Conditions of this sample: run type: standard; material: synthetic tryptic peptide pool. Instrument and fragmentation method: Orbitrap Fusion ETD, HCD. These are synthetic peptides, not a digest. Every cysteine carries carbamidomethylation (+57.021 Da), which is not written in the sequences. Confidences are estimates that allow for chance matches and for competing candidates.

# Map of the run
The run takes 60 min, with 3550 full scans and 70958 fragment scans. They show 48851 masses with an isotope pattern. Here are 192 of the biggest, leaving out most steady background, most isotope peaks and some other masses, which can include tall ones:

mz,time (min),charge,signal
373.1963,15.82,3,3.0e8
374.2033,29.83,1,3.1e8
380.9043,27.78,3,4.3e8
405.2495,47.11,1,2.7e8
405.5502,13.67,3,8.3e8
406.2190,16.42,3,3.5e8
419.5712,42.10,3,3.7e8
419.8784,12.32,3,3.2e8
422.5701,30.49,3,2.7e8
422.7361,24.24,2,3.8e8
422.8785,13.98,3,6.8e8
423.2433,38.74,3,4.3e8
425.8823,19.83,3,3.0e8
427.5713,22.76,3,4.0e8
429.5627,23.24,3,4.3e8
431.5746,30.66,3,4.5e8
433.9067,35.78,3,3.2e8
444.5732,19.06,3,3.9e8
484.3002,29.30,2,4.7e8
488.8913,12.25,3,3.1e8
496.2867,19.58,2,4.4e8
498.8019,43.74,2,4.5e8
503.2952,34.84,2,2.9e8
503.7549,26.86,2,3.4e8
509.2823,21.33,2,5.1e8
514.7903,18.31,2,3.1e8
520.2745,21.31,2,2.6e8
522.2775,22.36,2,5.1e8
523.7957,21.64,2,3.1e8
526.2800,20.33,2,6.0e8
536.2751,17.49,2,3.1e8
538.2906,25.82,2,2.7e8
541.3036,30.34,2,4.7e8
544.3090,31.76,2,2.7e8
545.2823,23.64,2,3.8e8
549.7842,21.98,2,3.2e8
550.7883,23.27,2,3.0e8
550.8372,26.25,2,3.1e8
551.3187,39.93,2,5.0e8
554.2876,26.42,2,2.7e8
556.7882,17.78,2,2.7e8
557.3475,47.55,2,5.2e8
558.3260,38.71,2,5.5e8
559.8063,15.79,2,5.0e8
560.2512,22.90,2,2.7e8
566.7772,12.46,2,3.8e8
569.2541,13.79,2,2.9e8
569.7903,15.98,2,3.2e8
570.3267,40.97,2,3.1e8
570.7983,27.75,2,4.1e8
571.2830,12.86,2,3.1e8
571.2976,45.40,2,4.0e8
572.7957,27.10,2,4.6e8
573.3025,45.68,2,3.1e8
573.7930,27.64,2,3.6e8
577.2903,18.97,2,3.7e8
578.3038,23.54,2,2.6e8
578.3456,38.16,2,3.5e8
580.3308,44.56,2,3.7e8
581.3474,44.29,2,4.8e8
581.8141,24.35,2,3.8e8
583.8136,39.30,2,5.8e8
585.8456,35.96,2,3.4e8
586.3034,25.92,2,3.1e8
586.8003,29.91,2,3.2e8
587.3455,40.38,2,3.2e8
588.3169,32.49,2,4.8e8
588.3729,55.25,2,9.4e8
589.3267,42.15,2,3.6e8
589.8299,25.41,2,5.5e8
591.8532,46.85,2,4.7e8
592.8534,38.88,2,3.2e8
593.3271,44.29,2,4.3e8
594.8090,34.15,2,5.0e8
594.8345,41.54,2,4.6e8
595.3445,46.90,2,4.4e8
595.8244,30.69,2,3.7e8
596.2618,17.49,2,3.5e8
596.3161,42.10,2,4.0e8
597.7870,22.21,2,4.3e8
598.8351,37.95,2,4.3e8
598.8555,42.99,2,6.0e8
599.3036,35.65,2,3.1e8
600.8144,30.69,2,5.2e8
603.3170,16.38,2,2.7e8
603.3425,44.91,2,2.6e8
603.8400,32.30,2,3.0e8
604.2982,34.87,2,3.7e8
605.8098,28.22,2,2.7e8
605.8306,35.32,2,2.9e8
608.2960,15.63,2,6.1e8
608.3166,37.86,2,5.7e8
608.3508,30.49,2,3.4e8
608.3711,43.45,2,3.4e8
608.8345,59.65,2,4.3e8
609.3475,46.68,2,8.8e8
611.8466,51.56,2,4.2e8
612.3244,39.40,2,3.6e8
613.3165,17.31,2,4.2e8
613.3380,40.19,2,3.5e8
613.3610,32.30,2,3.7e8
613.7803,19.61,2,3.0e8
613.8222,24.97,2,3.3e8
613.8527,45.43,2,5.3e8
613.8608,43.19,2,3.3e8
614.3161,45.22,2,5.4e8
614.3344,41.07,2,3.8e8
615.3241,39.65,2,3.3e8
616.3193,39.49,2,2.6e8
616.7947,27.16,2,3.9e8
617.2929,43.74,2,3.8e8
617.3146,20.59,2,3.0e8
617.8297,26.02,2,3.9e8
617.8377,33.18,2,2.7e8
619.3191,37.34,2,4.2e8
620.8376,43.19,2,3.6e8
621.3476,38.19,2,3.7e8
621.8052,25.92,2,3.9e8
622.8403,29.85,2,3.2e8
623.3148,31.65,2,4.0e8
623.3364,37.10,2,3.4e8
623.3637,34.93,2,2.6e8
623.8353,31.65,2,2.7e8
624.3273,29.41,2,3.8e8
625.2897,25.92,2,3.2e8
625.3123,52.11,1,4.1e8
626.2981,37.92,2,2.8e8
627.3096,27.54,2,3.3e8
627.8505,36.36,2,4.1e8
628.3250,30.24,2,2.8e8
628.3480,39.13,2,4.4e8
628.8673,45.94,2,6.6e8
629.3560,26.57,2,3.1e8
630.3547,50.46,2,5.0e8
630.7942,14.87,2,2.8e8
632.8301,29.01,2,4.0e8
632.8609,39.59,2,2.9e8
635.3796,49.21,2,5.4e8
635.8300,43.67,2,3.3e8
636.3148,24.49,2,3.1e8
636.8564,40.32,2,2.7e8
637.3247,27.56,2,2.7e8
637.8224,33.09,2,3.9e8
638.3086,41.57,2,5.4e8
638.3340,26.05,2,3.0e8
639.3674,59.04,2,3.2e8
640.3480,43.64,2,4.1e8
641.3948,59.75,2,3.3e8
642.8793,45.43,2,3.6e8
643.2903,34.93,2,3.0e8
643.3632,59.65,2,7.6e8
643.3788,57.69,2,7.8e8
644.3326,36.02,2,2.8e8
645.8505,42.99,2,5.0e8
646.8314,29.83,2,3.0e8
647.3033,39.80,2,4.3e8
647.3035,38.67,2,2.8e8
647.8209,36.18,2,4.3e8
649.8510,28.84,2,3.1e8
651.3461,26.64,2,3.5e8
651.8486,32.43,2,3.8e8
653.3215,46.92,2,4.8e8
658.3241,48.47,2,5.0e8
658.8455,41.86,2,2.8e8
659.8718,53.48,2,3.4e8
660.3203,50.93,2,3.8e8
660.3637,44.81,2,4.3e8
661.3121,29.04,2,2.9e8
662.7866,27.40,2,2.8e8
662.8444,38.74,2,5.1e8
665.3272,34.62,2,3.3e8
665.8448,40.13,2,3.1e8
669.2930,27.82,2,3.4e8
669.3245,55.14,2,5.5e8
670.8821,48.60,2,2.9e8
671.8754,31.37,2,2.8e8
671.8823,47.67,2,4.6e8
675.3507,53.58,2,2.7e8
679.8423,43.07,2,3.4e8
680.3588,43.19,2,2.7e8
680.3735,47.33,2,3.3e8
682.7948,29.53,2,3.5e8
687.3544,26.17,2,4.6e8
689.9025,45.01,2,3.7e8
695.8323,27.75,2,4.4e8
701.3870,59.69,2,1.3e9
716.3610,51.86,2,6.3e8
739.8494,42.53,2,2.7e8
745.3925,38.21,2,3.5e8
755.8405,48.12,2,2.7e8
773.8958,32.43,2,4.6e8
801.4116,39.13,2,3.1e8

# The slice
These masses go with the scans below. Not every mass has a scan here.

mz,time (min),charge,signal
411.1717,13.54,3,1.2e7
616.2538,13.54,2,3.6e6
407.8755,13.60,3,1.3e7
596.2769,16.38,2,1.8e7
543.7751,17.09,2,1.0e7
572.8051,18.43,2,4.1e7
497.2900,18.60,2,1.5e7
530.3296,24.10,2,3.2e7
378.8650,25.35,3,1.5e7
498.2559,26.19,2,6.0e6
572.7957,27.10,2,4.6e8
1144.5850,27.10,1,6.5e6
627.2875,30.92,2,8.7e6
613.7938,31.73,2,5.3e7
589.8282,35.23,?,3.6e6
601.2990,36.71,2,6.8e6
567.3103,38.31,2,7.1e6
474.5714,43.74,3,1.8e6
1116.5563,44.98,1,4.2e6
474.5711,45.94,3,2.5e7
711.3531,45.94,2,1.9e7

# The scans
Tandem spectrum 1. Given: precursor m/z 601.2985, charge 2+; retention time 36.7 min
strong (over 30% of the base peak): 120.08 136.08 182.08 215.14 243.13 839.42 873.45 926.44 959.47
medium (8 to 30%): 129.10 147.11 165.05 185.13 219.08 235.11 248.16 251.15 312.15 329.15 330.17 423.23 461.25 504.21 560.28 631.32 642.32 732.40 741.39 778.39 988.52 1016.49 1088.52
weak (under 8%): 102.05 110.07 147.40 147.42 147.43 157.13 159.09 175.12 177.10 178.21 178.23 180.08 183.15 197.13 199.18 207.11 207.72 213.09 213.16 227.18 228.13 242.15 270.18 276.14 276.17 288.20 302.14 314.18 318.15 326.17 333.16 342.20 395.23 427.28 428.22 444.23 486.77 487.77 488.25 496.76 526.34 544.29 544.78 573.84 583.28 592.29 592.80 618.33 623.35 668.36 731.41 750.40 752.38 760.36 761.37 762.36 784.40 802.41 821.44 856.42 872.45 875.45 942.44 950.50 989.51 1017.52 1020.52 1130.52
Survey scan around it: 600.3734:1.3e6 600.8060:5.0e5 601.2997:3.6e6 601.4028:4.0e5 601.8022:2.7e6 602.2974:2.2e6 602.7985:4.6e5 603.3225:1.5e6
Proposed sequence: LESMVKNAFY
Confidence in the match: almost certain
Explained peaks:
- immonium E, 102.05
- immonium F, 120.08
- immonium Y, 136.08
- y1, 182.08
- a2, 215.14
- int(SM), 219.08
- b2, 243.13
- b3-H2O, 312.15
- int(KNA), 314.18
- int(SMV), 318.15
- y2, 329.15
- b3, 330.17
- int(NAF), 333.16
- b8-H2O²⁺, 428.22
- int(KNAF), 461.25
- parent-H2O²⁺, 592.29
- y5, 642.32
- y6, 741.39
- b7-H2O, 784.40
- b7, 802.41
- b8-NH3, 856.42
- b8, 873.45
- y8-NH3, 942.44
- y8, 959.47
- b9, 1020.52
- y9, 1088.52

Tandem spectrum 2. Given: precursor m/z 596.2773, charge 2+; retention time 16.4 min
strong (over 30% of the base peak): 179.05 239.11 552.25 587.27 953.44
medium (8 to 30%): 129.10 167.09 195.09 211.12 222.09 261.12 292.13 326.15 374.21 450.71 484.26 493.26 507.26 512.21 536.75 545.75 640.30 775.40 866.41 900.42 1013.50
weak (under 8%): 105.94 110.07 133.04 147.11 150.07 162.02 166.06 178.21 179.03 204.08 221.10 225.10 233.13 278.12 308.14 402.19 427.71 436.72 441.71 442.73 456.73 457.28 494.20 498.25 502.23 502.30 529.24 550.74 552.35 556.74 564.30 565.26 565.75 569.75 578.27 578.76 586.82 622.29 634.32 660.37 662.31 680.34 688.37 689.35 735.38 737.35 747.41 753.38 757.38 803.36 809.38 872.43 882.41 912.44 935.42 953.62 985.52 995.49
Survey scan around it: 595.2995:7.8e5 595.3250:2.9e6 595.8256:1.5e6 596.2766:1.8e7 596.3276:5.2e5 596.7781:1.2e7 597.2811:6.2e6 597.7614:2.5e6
Proposed sequence: THSGEKPYIC
Confidence in the match: almost certain
Explained peaks:
- immonium H, 110.07
- immonium C(cam), 133.04
- y1, 179.05
- a2, 211.12
- b2-H2O, 221.10
- int(HS), 225.10
- int(PY-CO), 233.13
- b2, 239.11
- int(PY), 261.12
- y2, 292.13
- b3-H2O, 308.14
- b3, 326.15
- int(PYI), 374.21
- int(SGEK), 402.19
- b8-H2O²⁺, 441.71
- b8²⁺, 450.71
- b5-H2O, 494.20
- b9-H2O²⁺, 498.25
- int(KPYI), 502.30
- b9²⁺, 507.26
- b5, 512.21
- y9-H2O²⁺, 536.75
- y9²⁺, 545.75
- y4, 552.25
- parent-H2O²⁺, 587.27
- b6-H2O, 622.29
- b6, 640.30
- y5, 680.34
- y6, 809.38
- y7, 866.41
- a8, 872.43
- b8-H2O, 882.41
- b8, 900.42
- y8-H2O, 935.42
- y8, 953.44
- a9, 985.52
- b9-H2O, 995.49
- b9, 1013.50

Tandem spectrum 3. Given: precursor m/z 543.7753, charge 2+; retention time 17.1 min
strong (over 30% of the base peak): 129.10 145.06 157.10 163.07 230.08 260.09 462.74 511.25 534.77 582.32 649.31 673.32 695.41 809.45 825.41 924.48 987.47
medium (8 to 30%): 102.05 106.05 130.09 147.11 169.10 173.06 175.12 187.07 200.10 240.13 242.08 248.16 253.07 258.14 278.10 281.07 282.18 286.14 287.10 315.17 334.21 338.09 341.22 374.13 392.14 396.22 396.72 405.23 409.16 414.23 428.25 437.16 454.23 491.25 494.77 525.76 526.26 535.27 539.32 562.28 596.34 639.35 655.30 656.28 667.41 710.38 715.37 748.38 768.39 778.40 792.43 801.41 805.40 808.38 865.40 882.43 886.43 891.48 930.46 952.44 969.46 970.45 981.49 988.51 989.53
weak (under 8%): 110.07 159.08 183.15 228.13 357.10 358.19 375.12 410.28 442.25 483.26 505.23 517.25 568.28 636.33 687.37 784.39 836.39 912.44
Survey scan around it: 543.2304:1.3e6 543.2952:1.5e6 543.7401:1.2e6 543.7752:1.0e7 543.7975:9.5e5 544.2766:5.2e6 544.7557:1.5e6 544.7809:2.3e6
Proposed sequence: VGEKPALNDGS
Confidence in the match: almost certain
Explained peaks:
- immonium E, 102.05
- y1, 106.05
- a2, 129.10
- y2-H2O, 145.06
- b2, 157.10
- int(GE-CO), 159.08
- y2, 163.07
- int(PA), 169.10
- int(DG), 173.06
- int(GE), 187.07
- int(LN), 228.13
- int(ND), 230.08
- a3, 258.14
- y3-H2O, 260.09
- y3, 278.10
- int(PAL), 282.18
- b3, 286.14
- int(NDG), 287.10
- int(GEK), 315.17
- y4-H2O, 374.13
- y4-NH3, 375.12
- y4, 392.14
- b4-H2O, 396.22
- b8-NH3²⁺, 396.72
- b8²⁺, 405.23
- int(KPAL), 410.28
- b4, 414.23
- b9-NH3²⁺, 454.23
- b9²⁺, 462.74
- b10²⁺, 491.25
- int(PALND), 511.25
- int(PALNDG), 568.28
- b6, 582.32
- y7-H2O, 655.30
- a7, 667.41
- y7, 673.32
- b7, 695.41
- b8-NH3, 792.43
- y8, 801.41
- b8, 809.45
- y9-H2O, 912.44
- b9, 924.48
- y9, 930.46
- y10-H2O, 969.46
- y10-NH3, 970.45
- b10, 981.49
- y10, 987.47

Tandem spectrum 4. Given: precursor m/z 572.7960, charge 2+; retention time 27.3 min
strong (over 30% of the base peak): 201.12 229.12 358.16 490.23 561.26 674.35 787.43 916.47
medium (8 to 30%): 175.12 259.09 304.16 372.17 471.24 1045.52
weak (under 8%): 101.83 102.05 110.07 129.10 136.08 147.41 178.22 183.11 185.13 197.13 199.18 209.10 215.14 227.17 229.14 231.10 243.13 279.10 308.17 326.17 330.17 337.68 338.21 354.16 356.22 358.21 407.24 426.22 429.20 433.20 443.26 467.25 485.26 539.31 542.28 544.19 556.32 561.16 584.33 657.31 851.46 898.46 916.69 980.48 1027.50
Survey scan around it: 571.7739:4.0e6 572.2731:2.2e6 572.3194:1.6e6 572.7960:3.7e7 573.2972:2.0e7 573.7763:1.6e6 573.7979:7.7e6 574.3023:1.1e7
Proposed sequence: VEEILAGEER
Confidence in the match: almost certain
Explained peaks:
- immonium E, 102.05
- y1, 175.12
- int(LA), 185.13
- int(IL-CO), 199.18
- a2, 201.12
- int(EI-CO), 215.14
- int(IL), 227.17
- b2, 229.12
- int(EE-CO), 231.10
- int(EI), 243.13
- int(EE), 259.09
- y2, 304.16
- a3, 330.17
- y6²⁺, 337.68
- int(EIL-H2O), 338.21
- int(EEI-H2O), 354.16
- int(EIL), 356.22
- b3, 358.16
- int(EEI), 372.17
- y3, 433.20
- a4, 443.26
- b4, 471.24
- int(EEIL), 485.26
- y4, 490.23
- y5, 561.26
- b5, 584.33
- y6-NH3, 657.31
- y6, 674.35
- y7, 787.43
- y8-H2O, 898.46
- y8, 916.47
- y9-H2O, 1027.50
- y9, 1045.52

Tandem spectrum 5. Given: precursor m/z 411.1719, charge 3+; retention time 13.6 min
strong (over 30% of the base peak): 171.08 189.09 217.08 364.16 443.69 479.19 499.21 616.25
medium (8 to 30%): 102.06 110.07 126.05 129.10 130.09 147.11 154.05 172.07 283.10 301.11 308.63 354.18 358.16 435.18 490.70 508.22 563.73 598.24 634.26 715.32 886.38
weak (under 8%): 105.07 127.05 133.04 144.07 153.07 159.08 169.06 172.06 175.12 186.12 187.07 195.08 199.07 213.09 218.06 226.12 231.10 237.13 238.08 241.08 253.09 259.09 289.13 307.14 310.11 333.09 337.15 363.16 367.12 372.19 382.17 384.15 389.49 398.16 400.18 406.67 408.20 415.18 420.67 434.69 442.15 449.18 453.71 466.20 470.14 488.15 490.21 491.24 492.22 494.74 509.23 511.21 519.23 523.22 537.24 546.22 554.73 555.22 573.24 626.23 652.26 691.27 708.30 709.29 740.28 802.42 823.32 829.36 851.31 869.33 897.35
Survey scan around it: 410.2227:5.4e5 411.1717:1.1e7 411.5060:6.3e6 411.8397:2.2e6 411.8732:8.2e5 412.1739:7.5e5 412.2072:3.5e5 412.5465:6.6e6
Proposed sequence: SEEGNVHDGCK
Confidence in the match: almost certain
Explained peaks:
- immonium E, 102.06
- immonium H, 110.07
- y1-H2O, 129.10
- y1-NH3, 130.09
- immonium C(cam), 133.04
- y1, 147.11
- int(EG-CO), 159.08
- int(EG-H2O), 169.06
- int(GN), 172.07
- int(EG), 187.07
- a2, 189.09
- b2-H2O, 199.07
- b2, 217.08
- int(GC), 218.06
- int(EE-CO), 231.10
- int(VH), 237.13
- int(EE-H2O), 241.08
- int(HD), 253.09
- int(EE), 259.09
- int(EGN-H2O), 283.10
- y2-H2O, 289.13
- int(EGN), 301.11
- y2, 307.14
- y5²⁺, 308.63
- int(HDG), 310.11
- int(DGC), 333.09
- y6²⁺, 358.16
- y3, 364.16
- int(EGNV), 400.18
- y7-NH3²⁺, 406.67
- int(GNVH), 408.20
- y7²⁺, 415.18
- y8-NH3²⁺, 435.18
- y8²⁺, 443.69
- int(NVHD), 466.20
- int(HDGC), 470.14
- y4, 479.19
- y9-H2O²⁺, 499.21
- y9²⁺, 508.22
- y10-H2O²⁺, 563.73
- parent²⁺, 616.25
- y6, 715.32
- y7, 829.36
- b8-NH3, 851.31
- y8, 886.38

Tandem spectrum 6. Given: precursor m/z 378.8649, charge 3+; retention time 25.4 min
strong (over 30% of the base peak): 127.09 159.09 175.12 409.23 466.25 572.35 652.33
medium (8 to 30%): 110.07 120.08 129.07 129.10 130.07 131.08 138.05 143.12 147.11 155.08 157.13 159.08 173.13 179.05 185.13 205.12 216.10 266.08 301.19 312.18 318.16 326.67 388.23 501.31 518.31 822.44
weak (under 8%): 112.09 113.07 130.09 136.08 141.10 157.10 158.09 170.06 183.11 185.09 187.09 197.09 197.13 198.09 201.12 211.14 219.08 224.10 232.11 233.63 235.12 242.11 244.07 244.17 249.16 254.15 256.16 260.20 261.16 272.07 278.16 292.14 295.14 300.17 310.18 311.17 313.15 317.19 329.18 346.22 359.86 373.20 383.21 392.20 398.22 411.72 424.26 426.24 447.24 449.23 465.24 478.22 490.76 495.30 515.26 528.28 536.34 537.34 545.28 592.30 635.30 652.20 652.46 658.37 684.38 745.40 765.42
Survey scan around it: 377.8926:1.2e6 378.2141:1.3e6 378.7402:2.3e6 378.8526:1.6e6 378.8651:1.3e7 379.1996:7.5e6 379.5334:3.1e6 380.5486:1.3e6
Proposed sequence: GPSAGLWGPHR
Confidence in the match: almost certain
Explained peaks:
- immonium H, 110.07
- immonium R-NH3, 112.09
- a2, 127.09
- int(AG), 129.07
- int(SA-CO), 131.08
- b2, 155.08
- int(PS-CO), 157.10
- y1-NH3, 158.09
- int(SA), 159.08
- immonium W, 159.09
- y1, 175.12
- int(PS), 185.09
- int(SAG-H2O), 198.09
- y3²⁺, 205.12
- int(SAG), 216.10
- b3-H2O, 224.10
- y4²⁺, 233.63
- int(PH), 235.12
- b3, 242.11
- int(GPH), 292.14
- int(LW), 300.17
- y2, 312.18
- b4, 313.15
- y5-NH3²⁺, 318.16
- y5²⁺, 326.67
- int(SAGL), 329.18
- y10³⁺, 359.86
- y6²⁺, 383.21
- y3-NH3, 392.20
- y3, 409.23
- y7²⁺, 411.72
- int(PSAGL), 426.24
- y8²⁺, 447.24
- y4-NH3, 449.23
- b6-H2O, 465.24
- y4, 466.25
- int(WGPH), 478.22
- y9²⁺, 490.76
- y5-NH3, 635.30
- y5, 652.33
- y6, 765.42
- y7, 822.44

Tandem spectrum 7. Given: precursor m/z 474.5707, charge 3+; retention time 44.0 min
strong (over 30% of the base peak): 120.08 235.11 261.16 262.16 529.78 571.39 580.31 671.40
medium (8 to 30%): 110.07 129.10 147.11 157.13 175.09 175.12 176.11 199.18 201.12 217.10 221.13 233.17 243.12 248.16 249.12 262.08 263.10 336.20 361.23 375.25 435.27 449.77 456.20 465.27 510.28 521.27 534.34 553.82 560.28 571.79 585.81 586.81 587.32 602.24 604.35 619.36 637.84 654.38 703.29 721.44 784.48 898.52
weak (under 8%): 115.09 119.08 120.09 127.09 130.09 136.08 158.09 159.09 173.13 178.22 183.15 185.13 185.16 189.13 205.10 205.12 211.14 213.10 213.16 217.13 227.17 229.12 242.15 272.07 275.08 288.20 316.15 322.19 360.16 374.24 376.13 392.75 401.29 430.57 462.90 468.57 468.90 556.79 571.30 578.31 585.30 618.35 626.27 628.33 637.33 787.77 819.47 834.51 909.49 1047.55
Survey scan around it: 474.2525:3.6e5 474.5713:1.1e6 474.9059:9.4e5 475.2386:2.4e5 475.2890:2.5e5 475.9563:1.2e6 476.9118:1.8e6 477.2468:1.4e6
Proposed sequence: DFTCNLHVLFR
Confidence in the match: almost certain
Explained peaks:
- immonium H, 110.07
- immonium F, 120.08
- y1-NH3, 158.09
- y1, 175.12
- int(VL-CO), 185.16
- int(VL), 213.16
- int(FT-CO), 221.13
- int(LF-CO), 233.17
- a2, 235.11
- int(FT), 249.12
- int(LF), 261.16
- int(TC), 262.08
- b2, 263.10
- int(CN), 275.08
- y2, 322.19
- y5²⁺, 336.20
- int(TCN), 376.13
- y6²⁺, 392.75
- y3, 435.27
- y7²⁺, 449.77
- parent-H2O³⁺, 468.57
- y8²⁺, 529.78
- y4, 534.34
- y9-H2O²⁺, 571.30
- y9-NH3²⁺, 571.79
- y9²⁺, 580.31
- y5, 671.40
- y6, 784.48
- y7, 898.52

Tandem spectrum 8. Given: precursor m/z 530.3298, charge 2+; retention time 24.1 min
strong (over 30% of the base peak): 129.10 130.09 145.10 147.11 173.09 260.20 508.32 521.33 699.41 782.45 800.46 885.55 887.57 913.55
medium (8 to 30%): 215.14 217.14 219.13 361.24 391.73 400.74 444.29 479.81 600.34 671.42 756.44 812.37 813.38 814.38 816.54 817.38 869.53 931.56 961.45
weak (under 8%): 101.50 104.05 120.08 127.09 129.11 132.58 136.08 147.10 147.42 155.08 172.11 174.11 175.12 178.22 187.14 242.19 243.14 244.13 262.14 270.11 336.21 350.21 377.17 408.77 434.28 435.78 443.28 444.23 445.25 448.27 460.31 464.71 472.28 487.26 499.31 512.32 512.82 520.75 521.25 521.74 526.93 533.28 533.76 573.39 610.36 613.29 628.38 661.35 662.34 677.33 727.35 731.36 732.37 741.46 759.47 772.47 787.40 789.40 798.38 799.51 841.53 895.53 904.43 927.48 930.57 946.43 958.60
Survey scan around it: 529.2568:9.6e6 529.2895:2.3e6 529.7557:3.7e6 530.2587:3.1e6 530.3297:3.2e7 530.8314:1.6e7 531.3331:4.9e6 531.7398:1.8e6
Proposed sequence: TAASRLVTLK
Confidence in the match: almost certain
Explained peaks:
- y1-H2O, 129.10
- immonium R, 129.11
- y1-NH3, 130.09
- a2, 145.10
- y1, 147.11
- b2-H2O, 155.08
- b2, 173.09
- int(TL-CO), 187.14
- int(TL), 215.14
- y2-H2O, 242.19
- b3, 244.13
- y2, 260.20
- b7²⁺, 350.21
- y3, 361.24
- b8-H2O²⁺, 391.73
- b8²⁺, 400.74
- y7²⁺, 408.77
- y8-NH3²⁺, 435.78
- y4-NH3, 443.28
- y8²⁺, 444.29
- b9-H2O²⁺, 448.27
- y4, 460.31
- y9²⁺, 479.81
- b5, 487.26
- parent-H2O²⁺, 521.33
- y5, 573.39
- b6, 600.34
- a7, 671.42
- b7, 699.41
- a8, 772.47
- b8-H2O, 782.45
- y7-NH3, 799.51
- b8, 800.46
- y7, 816.54
- a9, 885.55
- y8, 887.57
- b9-H2O, 895.53
- b9, 913.55
- y9, 958.60

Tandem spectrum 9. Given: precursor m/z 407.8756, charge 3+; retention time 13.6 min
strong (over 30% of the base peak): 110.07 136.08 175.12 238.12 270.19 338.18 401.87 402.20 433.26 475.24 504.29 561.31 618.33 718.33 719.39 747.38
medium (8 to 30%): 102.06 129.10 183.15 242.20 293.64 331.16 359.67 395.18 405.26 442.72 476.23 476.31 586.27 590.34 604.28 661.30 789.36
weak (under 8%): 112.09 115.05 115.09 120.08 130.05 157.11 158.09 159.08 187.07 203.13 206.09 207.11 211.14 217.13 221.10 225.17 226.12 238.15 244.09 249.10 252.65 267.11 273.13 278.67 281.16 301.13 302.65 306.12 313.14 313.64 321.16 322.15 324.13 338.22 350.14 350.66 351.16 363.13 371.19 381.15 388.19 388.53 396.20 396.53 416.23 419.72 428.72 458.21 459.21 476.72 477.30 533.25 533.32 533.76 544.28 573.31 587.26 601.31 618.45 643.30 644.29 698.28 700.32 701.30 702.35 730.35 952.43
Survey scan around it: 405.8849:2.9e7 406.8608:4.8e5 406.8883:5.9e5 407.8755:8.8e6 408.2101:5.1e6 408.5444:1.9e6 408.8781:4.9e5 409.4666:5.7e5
Proposed sequence: RIYAGGEHYR
Confidence in the match: almost certain
Explained peaks:
- immonium E, 102.06
- immonium H, 110.07
- immonium R-NH3, 112.09
- int(GG), 115.05
- immonium Y, 136.08
- y1-H2O, 157.11
- y1-NH3, 158.09
- int(GE-CO), 159.08
- y1, 175.12
- int(GE), 187.07
- b3²⁺, 217.13
- y3²⁺, 238.12
- a2, 242.20
- int(GGE), 244.09
- int(EH-H2O), 249.10
- b4²⁺, 252.65
- int(EH), 267.11
- b2, 270.19
- int(HY-CO), 273.13
- b5²⁺, 281.16
- y4-H2O²⁺, 293.64
- int(HY), 301.13
- y4²⁺, 302.65
- int(GEH-H2O), 306.12
- y2-NH3, 321.16
- y5-H2O²⁺, 322.15
- int(GEH), 324.13
- y5²⁺, 331.16
- y2, 338.18
- y6-H2O²⁺, 350.66
- y6-NH3²⁺, 351.16
- y6²⁺, 359.67
- int(GGEH), 381.15
- y7²⁺, 395.18
- parent-H2O³⁺, 401.87
- parent-NH3³⁺, 402.20
- a3, 405.26
- b3-NH3, 416.23
- b3, 433.26
- b8²⁺, 442.72
- y3-NH3, 458.21
- y3-NH3 M+1, 459.21
- y3, 475.24
- y8²⁺, 476.72
- b4, 504.29
- a5, 533.32
- b5-NH3, 544.28
- b5, 561.31
- y4-H2O, 586.27
- y4-H2O M+1, 587.26
- a6, 590.34
- b6-NH3, 601.31
- y4, 604.28
- b6, 618.33
- y5-H2O, 643.30
- y5, 661.30
- y6-H2O, 700.32
- y6-NH3, 701.30
- y6, 718.33
- a7, 719.39
- b7-NH3, 730.35
- b7, 747.38
- y7, 789.36
- y8, 952.43

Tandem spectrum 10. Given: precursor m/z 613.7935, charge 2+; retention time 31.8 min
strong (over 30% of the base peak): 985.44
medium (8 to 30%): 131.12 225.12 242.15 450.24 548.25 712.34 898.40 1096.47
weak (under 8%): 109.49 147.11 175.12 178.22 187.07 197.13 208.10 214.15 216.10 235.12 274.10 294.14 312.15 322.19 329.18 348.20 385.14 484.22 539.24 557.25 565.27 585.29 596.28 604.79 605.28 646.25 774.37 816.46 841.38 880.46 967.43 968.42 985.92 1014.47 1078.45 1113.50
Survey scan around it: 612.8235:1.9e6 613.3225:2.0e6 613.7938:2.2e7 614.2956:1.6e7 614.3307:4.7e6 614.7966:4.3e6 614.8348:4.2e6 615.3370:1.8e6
Proposed sequence: LQSGEFDQFR
Confidence in the match: almost certain
Explained peaks:
- y1, 175.12
- int(GE), 187.07
- a2, 214.15
- int(QS), 216.10
- b2-NH3, 225.12
- b2, 242.15
- int(SGE), 274.10
- b3-NH3, 312.15
- y2, 322.19
- b3, 329.18
- y3, 450.24
- y8-H2O²⁺, 484.22
- y4-NH3, 548.25
- y9²⁺, 557.25
- y4, 565.27
- parent-H2O²⁺, 604.79
- parent-NH3²⁺, 605.28
- y5, 712.34
- y6, 841.38
- y7, 898.40
- y8-H2O, 967.43
- y8-NH3, 968.42
- y8, 985.44
- y9-NH3, 1096.47
- y9, 1113.50

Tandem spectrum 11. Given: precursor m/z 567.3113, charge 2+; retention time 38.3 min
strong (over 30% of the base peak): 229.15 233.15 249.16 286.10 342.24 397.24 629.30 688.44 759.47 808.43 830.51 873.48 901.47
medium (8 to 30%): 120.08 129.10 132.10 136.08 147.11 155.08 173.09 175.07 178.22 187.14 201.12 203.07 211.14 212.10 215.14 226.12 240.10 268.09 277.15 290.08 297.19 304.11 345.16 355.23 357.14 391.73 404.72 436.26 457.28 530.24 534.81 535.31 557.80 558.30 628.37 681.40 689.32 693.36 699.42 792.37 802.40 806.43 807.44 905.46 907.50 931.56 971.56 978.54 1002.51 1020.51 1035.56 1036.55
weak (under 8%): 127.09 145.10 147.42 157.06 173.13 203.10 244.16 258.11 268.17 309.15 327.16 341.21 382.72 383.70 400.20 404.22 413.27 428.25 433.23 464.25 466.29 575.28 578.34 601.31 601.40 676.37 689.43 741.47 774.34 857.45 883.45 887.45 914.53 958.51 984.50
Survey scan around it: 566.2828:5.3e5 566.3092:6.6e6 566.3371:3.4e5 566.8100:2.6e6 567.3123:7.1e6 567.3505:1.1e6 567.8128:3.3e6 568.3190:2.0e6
Proposed sequence: DSTAASRLVTL
Confidence in the match: almost certain
Explained peaks:
- y1, 132.10
- int(TA-CO), 145.10
- int(TA-H2O), 155.08
- int(TA), 173.09
- int(VT-CO), 173.13
- a2, 175.07
- int(VT), 201.12
- b2, 203.07
- y2-H2O, 215.14
- y2, 233.15
- b3-H2O, 286.10
- b3, 304.11
- b7²⁺, 345.16
- b4-H2O, 357.14
- y9-H2O²⁺, 457.28
- parent-H2O²⁺, 558.30
- y5, 601.40
- y6, 688.44
- b7, 689.32
- y6 M+1, 689.43
- y7, 759.47
- b8, 802.40
- y8, 830.51
- a9, 873.48
- b9-H2O, 883.45
- b9, 901.47
- y9-NH3, 914.53
- y9, 931.56
- b10-H2O, 984.50
- b10, 1002.51

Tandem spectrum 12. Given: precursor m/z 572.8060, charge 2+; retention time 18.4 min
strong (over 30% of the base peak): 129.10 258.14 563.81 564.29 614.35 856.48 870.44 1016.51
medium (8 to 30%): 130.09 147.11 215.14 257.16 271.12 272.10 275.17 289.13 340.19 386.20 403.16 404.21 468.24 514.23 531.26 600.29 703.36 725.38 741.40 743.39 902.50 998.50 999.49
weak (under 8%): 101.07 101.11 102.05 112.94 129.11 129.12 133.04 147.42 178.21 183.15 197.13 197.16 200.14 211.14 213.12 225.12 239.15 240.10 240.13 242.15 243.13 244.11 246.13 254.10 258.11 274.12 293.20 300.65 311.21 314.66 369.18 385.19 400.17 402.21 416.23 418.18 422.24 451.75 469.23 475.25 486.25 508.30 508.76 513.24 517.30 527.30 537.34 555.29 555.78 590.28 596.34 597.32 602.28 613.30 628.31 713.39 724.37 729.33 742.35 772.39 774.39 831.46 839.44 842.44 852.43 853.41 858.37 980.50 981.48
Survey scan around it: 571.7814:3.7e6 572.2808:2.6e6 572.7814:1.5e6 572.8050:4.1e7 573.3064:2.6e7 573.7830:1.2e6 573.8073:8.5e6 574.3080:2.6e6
Proposed sequence: KCLEPLEQK
Confidence in the match: almost certain
Explained peaks:
- immonium Q, 101.07
- a1, 101.11
- immonium E, 102.05
- y1-H2O, 129.10
- y1-NH3, 130.09
- immonium C(cam), 133.04
- y1, 147.11
- int(PL-CO), 183.15
- int(PL), 211.14
- int(LE-CO), 215.14
- int(LE-H2O), 225.12
- int(EQ-H2O), 240.10
- int(LE), 243.13
- int(CL-CO), 246.13
- y2-H2O, 257.16
- int(EQ), 258.11
- y2-NH3, 258.14
- b2-H2O, 271.12
- b2-NH3, 272.10
- int(CL), 274.12
- y2, 275.17
- b2, 289.13
- b5²⁺, 314.66
- int(LEP), 340.19
- b3-NH3, 385.19
- y3-H2O, 386.20
- b3, 402.21
- int(CLE), 403.16
- y3, 404.21
- int(PLEQ), 468.24
- int(EPLE), 469.23
- y8²⁺, 508.76
- b4-H2O, 513.24
- b4-NH3, 514.23
- y4, 517.30
- b4, 531.26
- parent-NH3²⁺, 564.29
- y5-H2O, 596.34
- y5-NH3, 597.32
- y5, 614.35
- b5, 628.31
- a6, 713.39
- b6-NH3, 724.37
- y6-H2O, 725.38
- b6, 741.40
- y6, 743.39
- y7-NH3, 839.44
- a7, 842.44
- b7-H2O, 852.43
- b7-NH3, 853.41
- y7, 856.48
- b7, 870.44
- b8-NH3, 981.48
- b8, 998.50
- y8-NH3, 999.49
- y8, 1016.51

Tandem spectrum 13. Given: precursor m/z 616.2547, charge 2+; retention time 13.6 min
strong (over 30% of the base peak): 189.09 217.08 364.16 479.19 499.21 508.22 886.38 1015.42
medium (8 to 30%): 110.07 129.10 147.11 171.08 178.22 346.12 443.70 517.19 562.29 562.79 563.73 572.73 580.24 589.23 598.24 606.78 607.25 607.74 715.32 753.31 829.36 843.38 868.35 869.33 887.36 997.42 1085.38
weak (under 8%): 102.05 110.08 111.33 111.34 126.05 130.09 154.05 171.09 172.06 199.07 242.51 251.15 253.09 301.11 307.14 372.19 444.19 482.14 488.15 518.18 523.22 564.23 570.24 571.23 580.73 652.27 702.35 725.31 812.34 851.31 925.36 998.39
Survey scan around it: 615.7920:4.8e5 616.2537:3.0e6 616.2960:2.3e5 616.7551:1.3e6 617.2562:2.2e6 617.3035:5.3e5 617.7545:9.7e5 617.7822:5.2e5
Same neutral mass as scan 5, in a different charge state and at about the same time. The peaks in common include scan 5's y2, y3, y4, y6, y7, y8, y8²⁺ and y9²⁺.
Proposed sequence: SEEGNVHDGCK
Confidence in the match: almost certain
Explained peaks:
- immonium E, 102.05
- immonium H, 110.07
- y1-H2O, 129.10
- y1-NH3, 130.09
- y1, 147.11
- a2, 189.09
- b2-H2O, 199.07
- b2, 217.08
- int(HD), 253.09
- int(EGN), 301.11
- y2, 307.14
- b3, 346.12
- y3, 364.16
- y8²⁺, 443.70
- y8²⁺ M+1, 444.19
- y4, 479.19
- y9-H2O²⁺, 499.21
- y9²⁺, 508.22
- b5, 517.19
- b5 M+1, 518.18
- y10-H2O²⁺, 563.73
- y10-NH3²⁺, 564.23
- y10²⁺, 572.73
- parent-H2O²⁺, 607.25
- parent-NH3²⁺, 607.74
- y6, 715.32
- b7, 753.31
- y7-NH3, 812.34
- y7, 829.36
- b8-NH3, 851.31
- b8, 868.35
- y8, 886.38
- b9, 925.36
- y9-H2O, 997.42
- y9-NH3, 998.39
- y9, 1015.42

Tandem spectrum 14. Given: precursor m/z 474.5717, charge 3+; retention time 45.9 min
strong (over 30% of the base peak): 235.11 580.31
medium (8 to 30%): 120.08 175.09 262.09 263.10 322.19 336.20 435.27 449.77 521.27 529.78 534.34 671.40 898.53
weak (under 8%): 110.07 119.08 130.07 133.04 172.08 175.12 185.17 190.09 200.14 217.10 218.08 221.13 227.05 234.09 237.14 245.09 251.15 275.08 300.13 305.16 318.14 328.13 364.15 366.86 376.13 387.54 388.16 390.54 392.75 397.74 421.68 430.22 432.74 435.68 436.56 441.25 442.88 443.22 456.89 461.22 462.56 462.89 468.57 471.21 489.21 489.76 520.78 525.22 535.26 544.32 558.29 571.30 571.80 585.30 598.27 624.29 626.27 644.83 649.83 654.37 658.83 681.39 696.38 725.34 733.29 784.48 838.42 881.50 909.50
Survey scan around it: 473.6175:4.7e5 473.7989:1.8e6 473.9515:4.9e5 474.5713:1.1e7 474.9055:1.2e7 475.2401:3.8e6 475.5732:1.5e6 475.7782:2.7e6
The same precursor as scan 7, but 2 min later. Recurring here: that scan's y5, y5²⁺, y6, y6²⁺, y7, y7²⁺, y8²⁺ and y9²⁺.
Proposed sequence: DFTCNLHVLFR
Confidence in the match: almost certain
Explained peaks:
- immonium H, 110.07
- immonium F, 120.08
- immonium C(cam), 133.04
- y1, 175.12
- int(TC-CO), 234.09
- a2, 235.11
- int(HV), 237.14
- b2-H2O, 245.09
- int(LH), 251.15
- int(TC), 262.09
- b2, 263.10
- int(CN), 275.08
- y2-NH3, 305.16
- y2, 322.19
- y5²⁺, 336.20
- b3, 364.15
- int(TCN), 376.13
- int(CNL), 388.16
- y6²⁺, 392.75
- y3, 435.27
- b7-H2O²⁺, 435.68
- y7-NH3²⁺, 441.25
- y7²⁺, 449.77
- parent-H2O³⁺, 468.57
- int(TCNL), 489.21
- y8-NH3²⁺, 521.27
- int(CNLH), 525.22
- y8²⁺, 529.78
- y4, 534.34
- y9-H2O²⁺, 571.30
- y9-NH3²⁺, 571.80
- y9²⁺, 580.31
- y10-H2O²⁺, 644.83
- y5-NH3, 654.37
- y5, 671.40
- b6-H2O, 733.29
- y6, 784.48
- y7-NH3, 881.50
- y7, 898.53

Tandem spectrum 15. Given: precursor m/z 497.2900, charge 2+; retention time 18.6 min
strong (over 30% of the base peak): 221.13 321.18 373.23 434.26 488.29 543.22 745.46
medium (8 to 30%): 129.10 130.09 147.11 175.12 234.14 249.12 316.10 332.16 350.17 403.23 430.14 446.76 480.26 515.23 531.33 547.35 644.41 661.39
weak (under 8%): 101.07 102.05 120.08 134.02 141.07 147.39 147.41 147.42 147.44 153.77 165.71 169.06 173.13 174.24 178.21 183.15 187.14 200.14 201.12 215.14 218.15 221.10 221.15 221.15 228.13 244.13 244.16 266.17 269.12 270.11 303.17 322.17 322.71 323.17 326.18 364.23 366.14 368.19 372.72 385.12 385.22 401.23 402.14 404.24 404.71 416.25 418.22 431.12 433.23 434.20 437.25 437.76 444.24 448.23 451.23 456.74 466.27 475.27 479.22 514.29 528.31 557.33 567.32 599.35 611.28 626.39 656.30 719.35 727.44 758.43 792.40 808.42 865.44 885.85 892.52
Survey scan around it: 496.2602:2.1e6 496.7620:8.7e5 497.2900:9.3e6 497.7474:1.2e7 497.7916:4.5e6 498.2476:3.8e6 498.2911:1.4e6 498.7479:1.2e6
Proposed sequence: TFTLKGQAK
Confidence in the match: almost certain
Explained peaks:
- immonium Q, 101.07
- immonium F, 120.08
- y1-H2O, 129.10
- y1-NH3, 130.09
- y1, 147.11
- int(TL-CO), 187.14
- y2-H2O, 200.14
- y2-NH3, 201.12
- int(TL), 215.14
- y2, 218.15
- a2, 221.13
- b2, 249.12
- y5²⁺, 266.17
- a3, 322.17
- y6²⁺, 322.71
- b3-H2O, 332.16
- b3, 350.17
- y7-H2O²⁺, 364.23
- y7²⁺, 373.23
- y4-H2O, 385.22
- y4, 403.23
- y4 M+1, 404.24
- y8-H2O²⁺, 437.76
- y8²⁺, 446.76
- parent-H2O²⁺, 488.29
- y5-NH3, 514.29
- y5, 531.33
- y6, 644.41
- y7-H2O, 727.44
- y7, 745.46
- y8, 892.52

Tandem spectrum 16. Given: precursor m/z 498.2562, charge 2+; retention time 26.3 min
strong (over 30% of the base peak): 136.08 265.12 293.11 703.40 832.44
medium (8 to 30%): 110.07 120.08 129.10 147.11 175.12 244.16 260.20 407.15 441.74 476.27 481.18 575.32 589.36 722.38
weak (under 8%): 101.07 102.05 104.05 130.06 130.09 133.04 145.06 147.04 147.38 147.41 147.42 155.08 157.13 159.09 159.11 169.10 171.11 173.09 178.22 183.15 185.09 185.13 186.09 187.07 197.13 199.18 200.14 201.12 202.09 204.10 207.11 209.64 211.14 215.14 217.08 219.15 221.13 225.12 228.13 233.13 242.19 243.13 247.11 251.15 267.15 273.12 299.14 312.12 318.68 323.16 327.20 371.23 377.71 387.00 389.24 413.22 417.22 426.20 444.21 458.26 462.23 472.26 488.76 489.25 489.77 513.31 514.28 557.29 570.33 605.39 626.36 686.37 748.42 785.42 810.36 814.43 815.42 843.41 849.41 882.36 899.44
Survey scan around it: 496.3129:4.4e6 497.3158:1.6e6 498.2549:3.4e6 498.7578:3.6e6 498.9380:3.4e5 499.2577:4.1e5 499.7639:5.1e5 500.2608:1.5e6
Proposed sequence: YENISELK
Confidence in the match: almost certain
Explained peaks:
- immonium E, 102.05
- y1-H2O, 129.10
- y1-NH3, 130.09
- immonium Y, 136.08
- y1, 147.11
- int(NI-CO), 200.14
- int(IS), 201.12
- int(EL-CO), 215.14
- int(SE), 217.08
- int(EL-H2O), 225.12
- int(NI), 228.13
- y2-H2O, 242.19
- int(EL), 243.13
- y2, 260.20
- a2, 265.12
- b2, 293.11
- y3-H2O, 371.23
- y3, 389.24
- b3, 407.15
- int(ENIS), 444.21
- y4-H2O, 458.26
- y4, 476.27
- parent-H2O²⁺, 489.25
- y5, 589.36
- y6-NH3, 686.37
- y6, 703.40
- y7-H2O, 814.43
- y7-NH3, 815.42
- y7, 832.44
- b7, 849.41

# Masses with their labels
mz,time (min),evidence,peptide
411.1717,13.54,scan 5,SEEGNVHDGCK
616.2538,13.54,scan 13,SEEGNVHDGCK
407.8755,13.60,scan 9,RIYAGGEHYR
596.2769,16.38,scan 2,THSGEKPYIC
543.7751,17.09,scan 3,VGEKPALNDGS
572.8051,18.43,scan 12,KCLEPLEQK
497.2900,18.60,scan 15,TFTLKGQAK
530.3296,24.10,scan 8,TAASRLVTLK
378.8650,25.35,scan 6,GPSAGLWGPHR
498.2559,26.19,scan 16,YENISELK
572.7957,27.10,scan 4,VEEILAGEER
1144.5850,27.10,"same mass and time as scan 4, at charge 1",VEEILAGEER
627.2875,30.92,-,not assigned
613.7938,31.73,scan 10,LQSGEFDQFR
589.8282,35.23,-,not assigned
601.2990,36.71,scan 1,LESMVKNAFY
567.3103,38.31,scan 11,DSTAASRLVTL
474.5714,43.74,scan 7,DFTCNLHVLFR
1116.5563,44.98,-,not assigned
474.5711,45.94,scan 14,DFTCNLHVLFR
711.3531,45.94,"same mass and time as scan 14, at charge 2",DFTCNLHVLFR